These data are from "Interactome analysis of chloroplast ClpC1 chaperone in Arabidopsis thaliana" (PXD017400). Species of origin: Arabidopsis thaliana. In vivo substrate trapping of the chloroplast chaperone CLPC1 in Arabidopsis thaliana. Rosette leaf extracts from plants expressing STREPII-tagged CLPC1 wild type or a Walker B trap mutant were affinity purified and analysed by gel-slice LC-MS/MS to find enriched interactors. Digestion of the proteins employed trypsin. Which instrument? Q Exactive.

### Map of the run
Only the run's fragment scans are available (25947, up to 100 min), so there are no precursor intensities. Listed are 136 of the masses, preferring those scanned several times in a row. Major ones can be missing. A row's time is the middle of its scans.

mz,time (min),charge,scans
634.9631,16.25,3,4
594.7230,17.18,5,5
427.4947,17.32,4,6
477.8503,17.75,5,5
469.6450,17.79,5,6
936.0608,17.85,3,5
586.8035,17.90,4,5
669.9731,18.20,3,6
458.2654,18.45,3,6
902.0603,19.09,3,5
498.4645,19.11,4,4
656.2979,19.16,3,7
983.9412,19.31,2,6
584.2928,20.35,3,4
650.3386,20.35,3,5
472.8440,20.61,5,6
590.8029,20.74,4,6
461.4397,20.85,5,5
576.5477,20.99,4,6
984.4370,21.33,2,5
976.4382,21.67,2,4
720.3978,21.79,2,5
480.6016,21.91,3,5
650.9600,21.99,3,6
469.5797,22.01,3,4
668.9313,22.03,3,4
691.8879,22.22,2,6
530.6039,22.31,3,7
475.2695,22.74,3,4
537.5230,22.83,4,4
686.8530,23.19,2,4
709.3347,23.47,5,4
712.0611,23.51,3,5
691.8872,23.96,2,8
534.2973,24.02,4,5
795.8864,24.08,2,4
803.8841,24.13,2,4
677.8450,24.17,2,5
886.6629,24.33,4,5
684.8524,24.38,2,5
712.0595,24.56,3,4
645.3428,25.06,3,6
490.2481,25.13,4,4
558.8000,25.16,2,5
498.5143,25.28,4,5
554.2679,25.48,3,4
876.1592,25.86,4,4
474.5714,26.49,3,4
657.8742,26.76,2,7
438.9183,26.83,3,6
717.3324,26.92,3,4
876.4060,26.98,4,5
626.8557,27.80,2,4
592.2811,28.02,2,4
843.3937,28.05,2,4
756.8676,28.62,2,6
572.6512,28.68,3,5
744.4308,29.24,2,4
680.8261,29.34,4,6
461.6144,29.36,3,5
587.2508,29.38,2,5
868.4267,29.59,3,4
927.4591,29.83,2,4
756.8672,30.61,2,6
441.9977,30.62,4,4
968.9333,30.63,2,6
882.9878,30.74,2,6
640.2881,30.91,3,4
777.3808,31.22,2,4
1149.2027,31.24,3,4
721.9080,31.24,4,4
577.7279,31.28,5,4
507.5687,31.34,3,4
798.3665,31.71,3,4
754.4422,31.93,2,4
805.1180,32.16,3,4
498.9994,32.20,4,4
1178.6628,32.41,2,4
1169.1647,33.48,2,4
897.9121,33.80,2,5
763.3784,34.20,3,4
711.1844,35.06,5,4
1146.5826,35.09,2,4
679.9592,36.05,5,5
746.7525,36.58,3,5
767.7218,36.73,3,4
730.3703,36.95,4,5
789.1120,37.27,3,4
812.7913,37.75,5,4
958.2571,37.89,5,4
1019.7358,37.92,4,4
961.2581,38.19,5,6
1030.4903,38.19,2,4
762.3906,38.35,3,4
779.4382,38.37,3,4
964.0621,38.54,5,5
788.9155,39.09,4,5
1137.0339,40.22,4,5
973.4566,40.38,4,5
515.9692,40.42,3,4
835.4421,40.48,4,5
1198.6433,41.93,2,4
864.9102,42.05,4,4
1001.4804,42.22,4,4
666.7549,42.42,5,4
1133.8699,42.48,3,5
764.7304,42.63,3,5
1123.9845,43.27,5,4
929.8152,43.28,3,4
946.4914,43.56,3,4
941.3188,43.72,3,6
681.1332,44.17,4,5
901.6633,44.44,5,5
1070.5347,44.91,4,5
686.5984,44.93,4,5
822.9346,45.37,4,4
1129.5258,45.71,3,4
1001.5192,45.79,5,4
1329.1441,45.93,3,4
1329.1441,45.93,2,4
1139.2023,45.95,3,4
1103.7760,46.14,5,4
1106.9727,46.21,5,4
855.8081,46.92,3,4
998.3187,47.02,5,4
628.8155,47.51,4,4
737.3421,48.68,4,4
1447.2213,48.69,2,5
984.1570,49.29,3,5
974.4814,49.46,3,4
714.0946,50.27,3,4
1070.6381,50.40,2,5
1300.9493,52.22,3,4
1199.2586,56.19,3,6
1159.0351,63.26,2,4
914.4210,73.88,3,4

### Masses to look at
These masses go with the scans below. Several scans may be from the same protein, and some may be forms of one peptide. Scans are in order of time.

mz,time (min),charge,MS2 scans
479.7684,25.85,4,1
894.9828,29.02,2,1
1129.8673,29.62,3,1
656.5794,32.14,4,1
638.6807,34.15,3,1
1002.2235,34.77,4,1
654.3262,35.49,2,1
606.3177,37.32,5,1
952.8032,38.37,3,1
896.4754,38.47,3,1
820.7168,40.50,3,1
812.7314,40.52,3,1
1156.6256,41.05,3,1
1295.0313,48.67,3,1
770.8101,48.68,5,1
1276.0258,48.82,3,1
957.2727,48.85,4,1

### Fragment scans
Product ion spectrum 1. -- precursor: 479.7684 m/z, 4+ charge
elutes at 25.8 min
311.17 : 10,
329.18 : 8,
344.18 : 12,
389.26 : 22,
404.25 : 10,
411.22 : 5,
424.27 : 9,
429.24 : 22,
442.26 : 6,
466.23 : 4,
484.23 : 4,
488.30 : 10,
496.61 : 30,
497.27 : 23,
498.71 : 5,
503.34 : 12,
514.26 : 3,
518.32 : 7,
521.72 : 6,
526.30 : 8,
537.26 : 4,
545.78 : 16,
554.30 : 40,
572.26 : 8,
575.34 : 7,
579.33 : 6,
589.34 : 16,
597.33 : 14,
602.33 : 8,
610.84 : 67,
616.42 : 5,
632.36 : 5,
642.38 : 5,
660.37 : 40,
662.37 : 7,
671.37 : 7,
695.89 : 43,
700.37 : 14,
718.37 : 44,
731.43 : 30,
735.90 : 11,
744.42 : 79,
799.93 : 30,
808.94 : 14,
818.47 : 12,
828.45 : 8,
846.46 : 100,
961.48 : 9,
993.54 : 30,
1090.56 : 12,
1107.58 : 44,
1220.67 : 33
Fragment annotation:
y3	404.25
y5	589.34
y6	718.37
y7	846.46
y8	993.54
y8(2+)	497.27
y9	1107.58
y9(2+)	554.30
y10	1220.67
y10(2+)	610.84
y11(2+)	660.37
y12(2+)	695.89
y13(2+)	744.42
y13(3+)	496.61
y14(2+)	808.94
b6	597.33
y6-H2O	700.37
y7-H2O	828.45
y9-NH3	1090.56
y9-NH3(2+)	545.78
y10-NH3(2+)	602.33
y13-NH3(2+)	735.90
y14-H2O(2+)	799.93
b4-H2O	411.22
b6-H2O	579.33
Interpretation: ISVEPAVLNFKEANEKK - 99%
Protein: Subtilisin-like protease SBT1.7 (SBT1.7, O65351)

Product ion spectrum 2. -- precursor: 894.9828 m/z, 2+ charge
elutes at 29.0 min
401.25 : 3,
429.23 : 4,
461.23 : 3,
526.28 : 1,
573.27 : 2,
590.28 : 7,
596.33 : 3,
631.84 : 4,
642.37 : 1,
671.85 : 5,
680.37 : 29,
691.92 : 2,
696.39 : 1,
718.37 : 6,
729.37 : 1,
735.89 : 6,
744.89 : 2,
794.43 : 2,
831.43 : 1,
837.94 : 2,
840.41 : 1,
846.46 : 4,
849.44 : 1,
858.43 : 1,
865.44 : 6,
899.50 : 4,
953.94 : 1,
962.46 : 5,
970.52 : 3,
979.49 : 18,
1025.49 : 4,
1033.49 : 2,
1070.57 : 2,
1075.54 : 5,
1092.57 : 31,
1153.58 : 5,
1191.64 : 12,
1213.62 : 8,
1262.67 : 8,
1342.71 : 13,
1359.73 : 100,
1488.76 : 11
Fragment annotation:
y4	461.23
y5	590.28
y6	718.37
y7	865.44
y8	979.49
y9	1092.57
y10	1191.64
y10(2+)	596.33
y11	1262.67
y11(2+)	631.84
y12	1359.73
y12(2+)	680.37
y13	1488.76
y13(2+)	744.89
y14(2+)	794.43
y15(2+)	837.94
b4	429.23
b5	526.28
b7	696.39
y8-NH3	962.46
y9-NH3	1075.54
y12-NH3	1342.71
y12-NH3(2+)	671.85
y13-H2O(2+)	735.89
Interpretation: ISVEPAVLNFKEANEK picked at isotope +1 - 99%
Protein: Subtilisin-like protease SBT1.7 (SBT1.7, O65351)

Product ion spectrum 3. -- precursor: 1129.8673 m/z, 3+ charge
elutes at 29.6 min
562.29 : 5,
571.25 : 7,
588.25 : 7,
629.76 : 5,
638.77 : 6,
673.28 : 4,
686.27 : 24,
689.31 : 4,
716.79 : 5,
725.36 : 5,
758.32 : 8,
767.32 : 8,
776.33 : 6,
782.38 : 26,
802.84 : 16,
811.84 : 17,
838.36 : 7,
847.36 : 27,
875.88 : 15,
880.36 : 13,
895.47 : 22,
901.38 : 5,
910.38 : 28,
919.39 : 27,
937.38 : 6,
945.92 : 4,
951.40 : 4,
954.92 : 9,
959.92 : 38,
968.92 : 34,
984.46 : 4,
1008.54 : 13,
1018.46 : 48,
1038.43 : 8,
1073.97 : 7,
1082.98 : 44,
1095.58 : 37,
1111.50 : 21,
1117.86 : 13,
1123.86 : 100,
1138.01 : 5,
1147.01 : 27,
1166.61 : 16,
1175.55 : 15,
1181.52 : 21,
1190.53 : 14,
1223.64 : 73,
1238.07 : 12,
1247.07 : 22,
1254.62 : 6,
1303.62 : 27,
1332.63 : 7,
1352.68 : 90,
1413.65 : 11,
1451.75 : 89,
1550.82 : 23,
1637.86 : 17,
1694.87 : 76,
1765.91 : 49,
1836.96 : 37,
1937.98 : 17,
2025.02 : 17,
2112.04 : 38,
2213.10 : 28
Fragment annotation:
y6	562.29
y7	725.36
y8	782.38
y9	895.47
y10	1008.54
y11	1095.58
y12	1166.61
y13	1223.64
y14	1352.68
y15	1451.75
y16	1550.82
y17	1637.86
y18	1694.87
y19	1765.91
y20	1836.96
y21	1937.98
y22	2025.02
y23	2112.04
y24	2213.10
y27(2+)	1254.62
b5	571.25
b6	686.27
b8	880.36
b9	937.38
b10	1038.43
b11(2+)	588.25
b12(2+)	638.77
b15(2+)	776.33
b16(2+)	811.84
b17(2+)	847.36
b18(2+)	875.88
b19(2+)	919.39
b20(2+)	968.92
b21(2+)	1018.46
b22(2+)	1082.98
b23(2+)	1111.50
b24(2+)	1147.01
b25(2+)	1190.53
b26(2+)	1247.07
b27(2+)	1303.62
b29(2+)	1413.65
b12-H2O(2+)	629.76
b13-H2O(2+)	673.28
b14-H2O(2+)	716.79
b15-H2O(2+)	767.32
b16-H2O(2+)	802.84
b17-H2O(2+)	838.36
b19-H2O(2+)	910.38
b20-H2O(2+)	959.92
b22-H2O(2+)	1073.97
b24-H2O(2+)	1138.01
b25-H2O(2+)	1181.52
b26-H2O(2+)	1238.07
p-H2O(3+)	1123.86
Interpretation: SPRDDDGHGTHTSSTAAGSVVEGASLLGYASGTAR - 99%
Protein: Subtilisin-like protease SBT1.7 (SBT1.7, O65351)

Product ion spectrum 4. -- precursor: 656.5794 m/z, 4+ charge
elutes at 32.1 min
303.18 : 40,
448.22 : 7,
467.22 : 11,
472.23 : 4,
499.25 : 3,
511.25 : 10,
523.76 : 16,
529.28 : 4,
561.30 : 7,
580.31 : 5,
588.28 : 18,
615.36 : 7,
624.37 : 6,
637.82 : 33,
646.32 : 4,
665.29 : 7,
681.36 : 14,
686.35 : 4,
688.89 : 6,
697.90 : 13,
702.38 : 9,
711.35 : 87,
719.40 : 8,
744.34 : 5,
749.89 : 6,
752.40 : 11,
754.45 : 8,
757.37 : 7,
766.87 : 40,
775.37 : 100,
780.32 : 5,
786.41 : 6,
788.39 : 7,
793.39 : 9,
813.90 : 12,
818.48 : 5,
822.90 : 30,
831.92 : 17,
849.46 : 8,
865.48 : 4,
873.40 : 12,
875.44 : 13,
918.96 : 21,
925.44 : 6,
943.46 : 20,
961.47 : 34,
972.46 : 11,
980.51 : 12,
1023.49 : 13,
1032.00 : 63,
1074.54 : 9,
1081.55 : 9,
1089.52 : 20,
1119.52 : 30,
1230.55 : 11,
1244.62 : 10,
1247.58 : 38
Fragment annotation:
y8(2+)	523.76
y9(2+)	588.28
y10(2+)	637.82
y11(2+)	711.35
y12(2+)	775.37
y13(2+)	831.92
y14(2+)	875.44
y15(2+)	918.96
y17(2+)	1032.00
y18(2+)	1089.52
y20(3+)	788.39
b5	561.30
b9	961.47
b10	1074.54
y12-NH3(2+)	766.87
y17-NH3(2+)	1023.49
b9-H2O	943.46
b9-H2O(2+)	472.23
int(FGKD)	448.22
Interpretation: LFGKDPESSIQFVENRPFNDQR - 99%
Protein: Trifunctional UDP-glucose 4,6-dehydratase/UDP-4-keto-6-deoxy-D-glucose 3,5-epimerase/UDP-4-keto-L-rhamnose-reductase RHM2 (RHM2, Q9LPG6)

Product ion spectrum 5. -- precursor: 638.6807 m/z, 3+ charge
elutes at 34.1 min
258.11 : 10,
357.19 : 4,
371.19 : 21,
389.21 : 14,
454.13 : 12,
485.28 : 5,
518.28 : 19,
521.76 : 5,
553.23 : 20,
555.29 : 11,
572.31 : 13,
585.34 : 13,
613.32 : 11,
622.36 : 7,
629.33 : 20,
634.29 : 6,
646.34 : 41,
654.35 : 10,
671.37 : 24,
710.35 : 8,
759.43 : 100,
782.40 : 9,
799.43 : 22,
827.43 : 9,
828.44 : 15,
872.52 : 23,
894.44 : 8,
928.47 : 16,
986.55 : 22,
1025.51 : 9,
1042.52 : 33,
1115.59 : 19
Fragment annotation:
y4	518.28
y5	646.34
y6	759.43
y7	872.52
y8	986.55
y9	1115.59
b5	572.31
b6	671.37
b7	799.43
b8	928.47
b9	1042.52
b9(2+)	521.76
y5-NH3	629.33
y10-H2O(2+)	613.32
b6-NH3	654.35
b7-NH3	782.40
int(KEVQ)	485.28
Interpretation: TNVKEVQENILQEIEK - 99%
Protein: Alpha-amylase 3, chloroplastic (AMY3, Q94A41)

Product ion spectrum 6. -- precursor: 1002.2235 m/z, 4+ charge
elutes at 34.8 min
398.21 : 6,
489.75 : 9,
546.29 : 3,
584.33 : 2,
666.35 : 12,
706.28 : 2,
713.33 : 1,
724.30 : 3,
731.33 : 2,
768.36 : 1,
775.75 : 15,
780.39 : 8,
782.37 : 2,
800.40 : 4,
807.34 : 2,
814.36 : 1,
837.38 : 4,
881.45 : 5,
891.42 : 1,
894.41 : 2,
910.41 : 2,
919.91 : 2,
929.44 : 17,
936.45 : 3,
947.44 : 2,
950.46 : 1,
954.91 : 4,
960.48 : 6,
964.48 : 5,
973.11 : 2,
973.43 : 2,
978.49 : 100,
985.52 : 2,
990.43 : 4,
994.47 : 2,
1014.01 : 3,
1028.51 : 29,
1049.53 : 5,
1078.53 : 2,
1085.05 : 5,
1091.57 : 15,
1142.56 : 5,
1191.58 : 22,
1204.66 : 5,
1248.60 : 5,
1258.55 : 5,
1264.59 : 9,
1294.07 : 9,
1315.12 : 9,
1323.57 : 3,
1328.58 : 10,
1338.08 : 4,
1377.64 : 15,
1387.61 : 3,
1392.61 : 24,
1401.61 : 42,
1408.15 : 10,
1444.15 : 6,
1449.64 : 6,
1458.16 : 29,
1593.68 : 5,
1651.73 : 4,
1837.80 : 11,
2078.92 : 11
Fragment annotation:
y6	666.35
y7	780.39
y8	881.45
y9	978.49
y9(2+)	489.75
y10	1091.57
y10(2+)	546.29
y11	1204.66
y18(2+)	964.48
y19(2+)	1014.01
y20(2+)	1049.53
y21(2+)	1085.05
y22(2+)	1142.56
y24(2+)	1264.59
y25(2+)	1315.12
y27(2+)	1408.15
b5	584.33
b7	800.40
b8	929.44
b9	1028.51
b10	1191.58
b11	1248.60
b12	1377.64
b16	1837.80
b17(2+)	954.91
b18(2+)	990.43
b19	2078.92
b23(2+)	1258.55
b24(2+)	1294.07
b26(2+)	1401.61
b27(2+)	1458.16
y9-H2O	960.48
b7-H2O	782.37
b25-H2O(2+)	1328.58
b26-H2O(2+)	1392.61
b27-NH3(2+)	1449.64
Interpretation: FIHVSTDEVYGETDEDAAVGNHEASQLLPTNPYSATK - 99%
Protein: Trifunctional UDP-glucose 4,6-dehydratase/UDP-4-keto-6-deoxy-D-glucose 3,5-epimerase/UDP-4-keto-L-rhamnose-reductase RHM2 (RHM2, Q9LPG6)

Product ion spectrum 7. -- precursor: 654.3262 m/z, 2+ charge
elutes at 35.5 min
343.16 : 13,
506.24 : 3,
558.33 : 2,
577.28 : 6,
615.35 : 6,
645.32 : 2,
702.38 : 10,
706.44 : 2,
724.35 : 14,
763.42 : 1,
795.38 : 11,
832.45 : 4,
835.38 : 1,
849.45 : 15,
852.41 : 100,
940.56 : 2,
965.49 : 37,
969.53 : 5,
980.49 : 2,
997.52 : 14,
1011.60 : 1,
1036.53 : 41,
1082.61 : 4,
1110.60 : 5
Fragment annotation:
y4	506.24
y5	577.28
y6	724.35
y7	795.38
y8	852.41
y9	965.49
y10	1036.53
b4	343.16
y8-NH3	835.38
p-H2O(2+)	645.32
Interpretation: DGVAIGAFAAMER - 99%
Protein: Subtilisin-like protease SBT1.7 (SBT1.7, O65351)

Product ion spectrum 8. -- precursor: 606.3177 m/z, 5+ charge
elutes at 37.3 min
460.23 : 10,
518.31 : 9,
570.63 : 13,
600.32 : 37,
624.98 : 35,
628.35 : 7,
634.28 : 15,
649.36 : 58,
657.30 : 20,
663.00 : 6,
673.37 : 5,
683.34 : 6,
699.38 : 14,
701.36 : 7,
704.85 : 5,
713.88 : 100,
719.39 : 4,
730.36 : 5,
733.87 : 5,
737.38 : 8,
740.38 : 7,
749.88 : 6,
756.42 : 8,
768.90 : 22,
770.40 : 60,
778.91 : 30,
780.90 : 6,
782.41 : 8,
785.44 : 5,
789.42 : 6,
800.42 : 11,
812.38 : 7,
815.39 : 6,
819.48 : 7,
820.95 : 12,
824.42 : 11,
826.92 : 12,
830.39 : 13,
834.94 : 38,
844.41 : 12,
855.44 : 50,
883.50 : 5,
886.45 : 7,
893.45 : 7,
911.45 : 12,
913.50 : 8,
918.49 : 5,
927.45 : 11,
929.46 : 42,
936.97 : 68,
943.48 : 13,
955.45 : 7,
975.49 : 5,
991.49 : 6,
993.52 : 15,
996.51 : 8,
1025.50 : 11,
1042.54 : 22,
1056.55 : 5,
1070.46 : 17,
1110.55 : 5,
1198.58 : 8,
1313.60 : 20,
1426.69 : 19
Fragment annotation:
y5	600.32
y6	737.38
y7	824.42
y8	955.45
y9	1070.46
y10	1198.58
y11	1313.60
y11(2+)	657.30
y12	1426.69
y14(2+)	826.92
y15(2+)	855.44
y15(3+)	570.63
y16(2+)	936.97
y16(3+)	624.98
y17(2+)	993.52
b7	699.38
b8	800.42
b9	929.46
b10	1042.54
y12-H2O(2+)	704.85
b8-H2O	782.41
b9-H2O	911.45
b10-NH3	1025.50
Interpretation: VGGKLEDTELIYGILIDKDMSHPQMPK - 99%
Protein: T-complex protein 1 subunit epsilon (CCT5, O04450)

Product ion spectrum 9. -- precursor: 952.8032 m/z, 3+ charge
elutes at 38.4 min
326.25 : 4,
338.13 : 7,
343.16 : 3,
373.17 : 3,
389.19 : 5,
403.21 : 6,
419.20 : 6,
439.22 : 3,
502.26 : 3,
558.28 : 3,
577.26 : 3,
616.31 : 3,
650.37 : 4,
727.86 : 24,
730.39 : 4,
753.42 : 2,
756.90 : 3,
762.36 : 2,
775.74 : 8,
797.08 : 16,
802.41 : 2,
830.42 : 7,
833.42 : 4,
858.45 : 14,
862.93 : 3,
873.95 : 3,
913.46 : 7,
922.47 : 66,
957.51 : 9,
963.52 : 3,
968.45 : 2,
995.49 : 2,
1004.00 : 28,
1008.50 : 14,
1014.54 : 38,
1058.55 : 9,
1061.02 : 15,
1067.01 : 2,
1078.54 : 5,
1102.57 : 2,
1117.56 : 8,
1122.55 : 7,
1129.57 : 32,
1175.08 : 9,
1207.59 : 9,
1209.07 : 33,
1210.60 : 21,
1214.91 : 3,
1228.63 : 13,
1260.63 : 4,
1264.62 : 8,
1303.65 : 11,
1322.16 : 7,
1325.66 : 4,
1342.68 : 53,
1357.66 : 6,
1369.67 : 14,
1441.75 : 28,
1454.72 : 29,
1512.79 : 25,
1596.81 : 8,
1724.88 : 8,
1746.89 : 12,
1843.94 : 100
Fragment annotation:
y5	730.39
y7	858.45
y8	957.51
y9	1014.54
y10	1129.57
y11	1228.63
y12	1342.68
y13	1441.75
y14	1512.79
y14(2+)	756.90
y15(2+)	830.42
y16	1746.89
y16(2+)	873.95
y17	1843.94
y17(2+)	922.47
y18(2+)	1004.00
y19(2+)	1061.02
y20(2+)	1117.56
y21(2+)	1175.08
y22(2+)	1210.60
y24(2+)	1303.65
b3	338.13
y12-NH3	1325.66
y17-H2O(2+)	913.46
y18-NH3(2+)	995.49
b4-H2O	419.20
int(DLN)	343.16
int(SVAD)	373.17
int(PSFAV)	502.26
int(PSFAVN)	616.31
Interpretation: SYSVADLNYPSFAVNVDGVGAYKYTR - 99%
Protein: Subtilisin-like protease SBT1.7 (SBT1.7, O65351)

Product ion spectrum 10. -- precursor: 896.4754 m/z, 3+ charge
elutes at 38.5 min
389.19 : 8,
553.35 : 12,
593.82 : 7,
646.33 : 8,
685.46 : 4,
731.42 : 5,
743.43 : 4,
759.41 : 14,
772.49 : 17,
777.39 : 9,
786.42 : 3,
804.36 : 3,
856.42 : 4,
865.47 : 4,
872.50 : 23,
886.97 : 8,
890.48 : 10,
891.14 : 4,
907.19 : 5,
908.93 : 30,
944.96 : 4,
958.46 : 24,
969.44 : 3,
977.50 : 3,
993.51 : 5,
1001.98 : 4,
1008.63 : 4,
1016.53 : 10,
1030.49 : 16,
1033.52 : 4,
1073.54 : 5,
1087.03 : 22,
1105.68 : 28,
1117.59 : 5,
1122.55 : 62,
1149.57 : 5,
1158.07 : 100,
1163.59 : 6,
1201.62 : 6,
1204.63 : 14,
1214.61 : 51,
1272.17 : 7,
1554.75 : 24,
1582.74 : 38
Fragment annotation:
y7	685.46
y8	772.49
y10	1008.63
y11	1105.68
y11(2+)	553.35
b5	646.33
b6	759.41
b7	872.50
b9	1016.53
b10	1117.59
b11	1204.63
b14	1582.74
b16(2+)	908.93
b17(2+)	958.46
b18(2+)	1001.98
b19(2+)	1030.49
b20(2+)	1087.03
b21(2+)	1122.55
b22(2+)	1158.07
b23(2+)	1214.61
y15-NH3(2+)	777.39
y17-NH3(2+)	856.42
b11-H2O(2+)	593.82
b22-NH3(2+)	1149.57
a6	731.42
a14	1554.75
p-H2O(3+)	890.48
Interpretation: RVEFNIISGTSMSC(+57.02)PHVSGLAALLK - 99%
Protein: Subtilisin-like protease SBT1.7 (SBT1.7, O65351)

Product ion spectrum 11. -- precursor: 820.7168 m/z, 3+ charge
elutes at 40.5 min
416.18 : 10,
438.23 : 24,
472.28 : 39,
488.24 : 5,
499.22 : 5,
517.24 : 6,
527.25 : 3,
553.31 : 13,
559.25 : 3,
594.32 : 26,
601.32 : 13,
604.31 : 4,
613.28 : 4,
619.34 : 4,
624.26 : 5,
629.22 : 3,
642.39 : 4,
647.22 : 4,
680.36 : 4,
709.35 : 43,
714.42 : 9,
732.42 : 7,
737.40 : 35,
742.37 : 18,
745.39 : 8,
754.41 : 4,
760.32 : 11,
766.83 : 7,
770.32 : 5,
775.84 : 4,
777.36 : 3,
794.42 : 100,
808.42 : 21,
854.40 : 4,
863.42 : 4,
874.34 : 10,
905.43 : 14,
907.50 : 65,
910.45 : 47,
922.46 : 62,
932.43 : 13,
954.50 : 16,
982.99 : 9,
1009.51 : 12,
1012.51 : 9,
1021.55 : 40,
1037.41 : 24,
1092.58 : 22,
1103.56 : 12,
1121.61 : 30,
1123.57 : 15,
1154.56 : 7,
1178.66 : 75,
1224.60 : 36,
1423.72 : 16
Fragment annotation:
y4	438.23
y6	594.32
y7	709.35
y8	808.42
y9	922.46
y11	1092.58
y14	1423.72
b6	647.22
b7	760.32
b8	874.34
b9	1037.41
y9-NH3	905.43
b6-H2O	629.22
Interpretation: SYSVADLNYPSFAVNVDGVGAYK with an aluminium ion in place of three protons (+23.958 Da) (unlocalised) - 90%
Protein: Subtilisin-like protease SBT1.7 (SBT1.7, O65351)

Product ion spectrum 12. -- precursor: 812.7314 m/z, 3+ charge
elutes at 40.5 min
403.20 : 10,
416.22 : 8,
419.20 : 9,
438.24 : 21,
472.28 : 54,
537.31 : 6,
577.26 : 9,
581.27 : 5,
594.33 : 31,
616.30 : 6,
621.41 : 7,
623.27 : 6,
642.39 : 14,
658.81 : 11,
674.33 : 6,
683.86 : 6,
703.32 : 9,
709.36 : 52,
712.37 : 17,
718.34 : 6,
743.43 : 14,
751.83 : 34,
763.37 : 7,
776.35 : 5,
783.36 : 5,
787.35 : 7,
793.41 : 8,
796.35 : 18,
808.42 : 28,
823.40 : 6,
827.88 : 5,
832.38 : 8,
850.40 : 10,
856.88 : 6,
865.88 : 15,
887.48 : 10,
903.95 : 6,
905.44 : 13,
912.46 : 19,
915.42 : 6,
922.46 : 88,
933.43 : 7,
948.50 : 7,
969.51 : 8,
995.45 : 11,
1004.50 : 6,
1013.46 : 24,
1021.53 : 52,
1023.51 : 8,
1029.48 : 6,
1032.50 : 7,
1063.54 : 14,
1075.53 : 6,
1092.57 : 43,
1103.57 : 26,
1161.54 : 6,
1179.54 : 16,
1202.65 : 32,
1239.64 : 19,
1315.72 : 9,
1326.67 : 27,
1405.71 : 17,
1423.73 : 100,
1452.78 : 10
Compared with scan 11, the neutral mass is about 23.96 Da lighter. Recurring here: scan 11's y4, y6, y7, y8, y9, y11 and y14. Shifted by that mass: scan 11's b6 to 623.27, b8 to 850.40, b9 to 1013.46.
Fragment annotation:
y4	438.24
y6	594.33
y7	709.36
y8	808.42
y9	922.46
y10	1021.53
y11	1092.57
y12	1239.64
y13	1326.67
y14	1423.73
y14(2+)	712.37
b6	623.27
b8	850.40
b9	1013.46
y9-NH3	905.44
y10-NH3	1004.50
y11-NH3	1075.53
y14-H2O	1405.71
b4-H2O	419.20
b7-H2O	718.34
b8-H2O	832.38
b9-H2O	995.45
b11-H2O	1179.54
Interpretation: SYSVADLNYPSFAVNVDGVGAYK - 99%
Protein: Subtilisin-like protease SBT1.7 (SBT1.7, O65351)

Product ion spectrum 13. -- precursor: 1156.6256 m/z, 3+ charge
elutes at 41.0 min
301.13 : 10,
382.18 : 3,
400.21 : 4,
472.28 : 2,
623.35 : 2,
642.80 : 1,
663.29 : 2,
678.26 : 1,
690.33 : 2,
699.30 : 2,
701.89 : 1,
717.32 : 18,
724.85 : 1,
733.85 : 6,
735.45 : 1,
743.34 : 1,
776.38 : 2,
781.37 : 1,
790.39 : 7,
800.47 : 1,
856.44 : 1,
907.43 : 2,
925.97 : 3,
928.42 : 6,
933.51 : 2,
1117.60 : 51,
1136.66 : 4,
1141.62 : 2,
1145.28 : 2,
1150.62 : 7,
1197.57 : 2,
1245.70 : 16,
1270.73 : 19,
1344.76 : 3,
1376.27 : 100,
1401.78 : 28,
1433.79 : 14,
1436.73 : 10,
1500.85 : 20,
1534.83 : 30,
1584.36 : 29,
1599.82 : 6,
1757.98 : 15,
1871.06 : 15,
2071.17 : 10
Fragment annotation:
y9	933.51
y11	1117.60
y12	1245.70
y12(2+)	623.35
y13	1344.76
y14	1401.78
y15	1500.85
y16(2+)	800.47
y18	1757.98
y19	1871.06
y21	2071.17
y26(2+)	1270.73
y28(2+)	1376.27
y29(2+)	1433.79
y31(2+)	1534.83
y32(2+)	1584.36
b2	301.13
b6	717.32
b8	928.42
b11	1197.57
b12(2+)	642.80
b3-H2O	382.18
b6-H2O	699.30
b13-H2O(2+)	690.33
b14-H2O(2+)	733.85
b15-H2O(2+)	790.39
b18-H2O(2+)	925.97
p-H2O(3+)	1150.62
Interpretation: HYVTTDPNPTASISILGTVVGVKPSPVVAAFSSR - 99%
Protein: Subtilisin-like protease SBT1.7 (SBT1.7, O65351)

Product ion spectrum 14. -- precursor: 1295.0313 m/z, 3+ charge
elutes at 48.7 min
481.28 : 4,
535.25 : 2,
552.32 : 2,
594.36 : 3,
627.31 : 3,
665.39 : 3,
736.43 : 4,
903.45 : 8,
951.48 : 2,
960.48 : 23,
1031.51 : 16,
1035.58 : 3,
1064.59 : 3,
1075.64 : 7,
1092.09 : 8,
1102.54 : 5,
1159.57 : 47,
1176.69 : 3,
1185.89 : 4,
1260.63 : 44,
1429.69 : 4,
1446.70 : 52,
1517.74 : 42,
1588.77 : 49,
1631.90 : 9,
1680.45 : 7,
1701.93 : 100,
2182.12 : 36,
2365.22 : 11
Fragment annotation:
y5	535.25
y9	903.45
y10	960.48
y11	1031.51
y12	1102.54
y13	1159.57
y14	1260.63
y15	1446.70
y16	1517.74
y17	1588.77
y23	2182.12
b6	627.31
b9	951.48
b10	1064.59
y15-NH3	1429.69
int(PGVNI)	481.28
int(PGVNIL)	594.36
Interpretation: (+57.02)-GPNSITPNILKPDLIAPGVNILAAWTGAAGPTGLASDSR - 30%; something unlisted - 70%
Protein: Subtilisin-like protease SBT1.7 (SBT1.7, O65351), if the peptide is right

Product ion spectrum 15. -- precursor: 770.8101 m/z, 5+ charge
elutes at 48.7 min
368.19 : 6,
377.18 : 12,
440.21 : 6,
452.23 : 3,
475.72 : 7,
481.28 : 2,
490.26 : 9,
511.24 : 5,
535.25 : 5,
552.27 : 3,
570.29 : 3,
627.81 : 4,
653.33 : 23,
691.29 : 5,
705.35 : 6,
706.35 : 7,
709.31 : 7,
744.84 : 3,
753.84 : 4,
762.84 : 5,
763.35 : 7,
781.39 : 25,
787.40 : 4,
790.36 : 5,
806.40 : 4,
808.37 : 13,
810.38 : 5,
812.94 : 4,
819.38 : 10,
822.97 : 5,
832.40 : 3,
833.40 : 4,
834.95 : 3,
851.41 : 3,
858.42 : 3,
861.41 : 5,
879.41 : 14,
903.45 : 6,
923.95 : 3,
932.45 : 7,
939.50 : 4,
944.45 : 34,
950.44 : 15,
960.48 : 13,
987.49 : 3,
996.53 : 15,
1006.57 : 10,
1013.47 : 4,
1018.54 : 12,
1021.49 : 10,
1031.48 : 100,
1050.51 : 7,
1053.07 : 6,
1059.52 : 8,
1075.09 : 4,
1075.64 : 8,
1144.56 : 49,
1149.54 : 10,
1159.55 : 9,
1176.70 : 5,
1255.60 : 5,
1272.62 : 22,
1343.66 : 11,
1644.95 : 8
Fragment annotation:
y3	377.18
y5	535.25
y7	705.35
y8	806.40
y9	903.45
y9(2+)	452.23
y10	960.48
y13	1159.55
b6	570.29
b8	781.39
b16(2+)	834.95
b20(2+)	1018.54
b21(2+)	1075.09
b6-H2O	552.27
Interpretation: GPNSITPNILKPDLIAPGVNILAAWTGAAGPTGLASDSR + an aluminium ion in place of three protons (+23.958 Da) (site open) - 40%; something unlisted - 60%
Protein: Subtilisin-like protease SBT1.7 (SBT1.7, O65351), if the peptide is right

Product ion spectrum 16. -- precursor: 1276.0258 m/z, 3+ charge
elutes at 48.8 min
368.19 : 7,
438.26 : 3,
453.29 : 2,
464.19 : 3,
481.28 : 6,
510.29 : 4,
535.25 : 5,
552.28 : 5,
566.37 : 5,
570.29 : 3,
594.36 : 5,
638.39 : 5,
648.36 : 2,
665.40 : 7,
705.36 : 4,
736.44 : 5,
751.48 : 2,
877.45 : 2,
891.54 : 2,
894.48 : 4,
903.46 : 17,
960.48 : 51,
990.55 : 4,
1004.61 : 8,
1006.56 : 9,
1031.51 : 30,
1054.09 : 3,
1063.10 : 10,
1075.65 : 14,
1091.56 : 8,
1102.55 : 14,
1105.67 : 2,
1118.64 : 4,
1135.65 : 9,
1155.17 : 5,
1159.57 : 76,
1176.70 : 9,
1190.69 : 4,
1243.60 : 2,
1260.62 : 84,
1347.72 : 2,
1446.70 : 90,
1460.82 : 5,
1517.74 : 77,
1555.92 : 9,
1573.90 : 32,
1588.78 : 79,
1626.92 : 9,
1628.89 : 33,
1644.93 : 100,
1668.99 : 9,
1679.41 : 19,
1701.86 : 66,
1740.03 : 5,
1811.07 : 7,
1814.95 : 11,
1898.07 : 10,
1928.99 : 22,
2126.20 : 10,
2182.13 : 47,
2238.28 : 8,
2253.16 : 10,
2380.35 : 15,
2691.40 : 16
Fragment annotation:
y5	535.25
y7	705.36
y9	903.46
y10	960.48
y11	1031.51
y12	1102.55
y13	1159.57
y14	1260.62
y15	1446.70
y16	1517.74
y17	1588.78
y18	1701.86
y19	1814.95
y20	1928.99
y23	2182.13
y23(2+)	1091.56
y24	2253.16
y28	2691.40
y33(2+)	1628.89
y34(2+)	1679.41
b6	570.29
b9	894.48
b11	1135.65
b13	1347.72
b14	1460.82
b15	1573.90
b16	1644.93
b19	1898.07
b20(2+)	1006.56
b21(2+)	1063.10
b22	2238.28
b23(2+)	1155.17
b24	2380.35
b24(2+)	1190.69
y14-NH3	1243.60
b6-H2O	552.28
b9-NH3	877.45
b16-H2O	1626.92
b21-H2O(2+)	1054.09
int(PGVN)	368.19
int(PGVNI)	481.28
int(PDLIA)	510.29
int(PNILK)	566.37
int(PGVNIL)	594.36
Interpretation: GPNSITPNILKPDLIAPGVNILAAWTGAAGPTGLASDSR - 99%
Protein: Subtilisin-like protease SBT1.7 (SBT1.7, O65351)

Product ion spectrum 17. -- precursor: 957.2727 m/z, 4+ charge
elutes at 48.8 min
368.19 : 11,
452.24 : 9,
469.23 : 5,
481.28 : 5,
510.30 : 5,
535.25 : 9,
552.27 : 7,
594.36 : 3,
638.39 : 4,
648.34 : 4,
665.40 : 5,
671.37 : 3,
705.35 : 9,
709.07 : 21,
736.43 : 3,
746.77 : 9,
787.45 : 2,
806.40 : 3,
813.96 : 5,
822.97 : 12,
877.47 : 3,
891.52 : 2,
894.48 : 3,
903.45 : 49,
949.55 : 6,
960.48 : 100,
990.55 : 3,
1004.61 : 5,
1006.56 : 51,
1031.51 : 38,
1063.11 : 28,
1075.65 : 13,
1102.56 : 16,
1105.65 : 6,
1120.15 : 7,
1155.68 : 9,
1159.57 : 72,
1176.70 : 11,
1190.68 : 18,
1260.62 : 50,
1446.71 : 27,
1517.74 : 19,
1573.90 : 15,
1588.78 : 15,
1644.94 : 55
The same neutral mass as scan 16, in a different charge state and at about the same time. Recurring here: scan 16's y10, y11, y12, y13, y14, y15, y16 and y17.
Fragment annotation:
y5	535.25
y6	648.34
y7	705.35
y8	806.40
y9	903.45
y9(2+)	452.24
y10	960.48
y11	1031.51
y12	1102.56
y13	1159.57
y14	1260.62
y15	1446.71
y16	1517.74
y17	1588.78
b5	469.23
b9	894.48
b15	1573.90
b15(2+)	787.45
b16	1644.94
b16(2+)	822.97
b19(2+)	949.55
b20(2+)	1006.56
b21(2+)	1063.11
b24(2+)	1190.68
b6-H2O	552.27
b16-H2O(2+)	813.96
int(PGVN)	368.19
int(PGVNI)	481.28
int(PDLIA)	510.30
int(PGVNIL)	594.36
Interpretation: GPNSITPNILKPDLIAPGVNILAAWTGAAGPTGLASDSR - 99%
Protein: Subtilisin-like protease SBT1.7 (SBT1.7, O65351)

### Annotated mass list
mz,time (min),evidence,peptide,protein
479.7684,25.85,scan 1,ISVEPAVLNFKEANEKK,SBT1.7
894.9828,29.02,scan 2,ISVEPAVLNFKEANEK picked at isotope +1,SBT1.7
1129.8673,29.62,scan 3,SPRDDDGHGTHTSSTAAGSVVEGASLLGYASGTAR,SBT1.7
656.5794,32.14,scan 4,LFGKDPESSIQFVENRPFNDQR,RHM2
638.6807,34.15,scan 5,TNVKEVQENILQEIEK,AMY3
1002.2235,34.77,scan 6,FIHVSTDEVYGETDEDAAVGNHEASQLLPTNPYSATK,RHM2
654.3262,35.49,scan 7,DGVAIGAFAAMER,SBT1.7
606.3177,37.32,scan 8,VGGKLEDTELIYGILIDKDMSHPQMPK,CCT5
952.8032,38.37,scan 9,SYSVADLNYPSFAVNVDGVGAYKYTR,SBT1.7
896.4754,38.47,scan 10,RVEFNIISGTSMSC(+57.02)PHVSGLAALLK,SBT1.7
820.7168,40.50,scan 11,SYSVADLNYPSFAVNVDGVGAYK with an aluminium ion in place of three protons (+23.958 Da); the site is not settled,SBT1.7
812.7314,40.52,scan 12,SYSVADLNYPSFAVNVDGVGAYK,SBT1.7
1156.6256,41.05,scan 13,HYVTTDPNPTASISILGTVVGVKPSPVVAAFSSR,SBT1.7
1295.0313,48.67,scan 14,(+57.02)-GPNSITPNILKPDLIAPGVNILAAWTGAAGPTGLASDSR (only a guess),"SBT1.7, if the peptide is right"
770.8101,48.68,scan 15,"GPNSITPNILKPDLIAPGVNILAAWTGAAGPTGLASDSR, carrying an aluminium ion in place of three protons (+23.958 Da) at an undetermined site (only a guess)","SBT1.7, if the peptide is right"
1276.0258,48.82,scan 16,GPNSITPNILKPDLIAPGVNILAAWTGAAGPTGLASDSR,SBT1.7
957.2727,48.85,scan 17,GPNSITPNILKPDLIAPGVNILAAWTGAAGPTGLASDSR,SBT1.7

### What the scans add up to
- Scans 1, 2, 3, 7, 9, 10, 11, 12, 13, 16 and 17: 9 peptides of Subtilisin-like protease SBT1.7 (SBT1.7, O65351). These scans cover residues 205-239, 292-304, 459-556, 652-677 and 701-717 of its 757 residues. Scans 14 and 15 may belong here too.
- Scans 4 and 6: 2 peptides of Trifunctional UDP-glucose 4,6-dehydratase/UDP-4-keto-6-deoxy-D-glucose 3,5-epimerase/UDP-4-keto-L-rhamnose-reductase RHM2 (RHM2, Q9LPG6). These scans cover residues 129-165 and 270-291 of its 667 residues.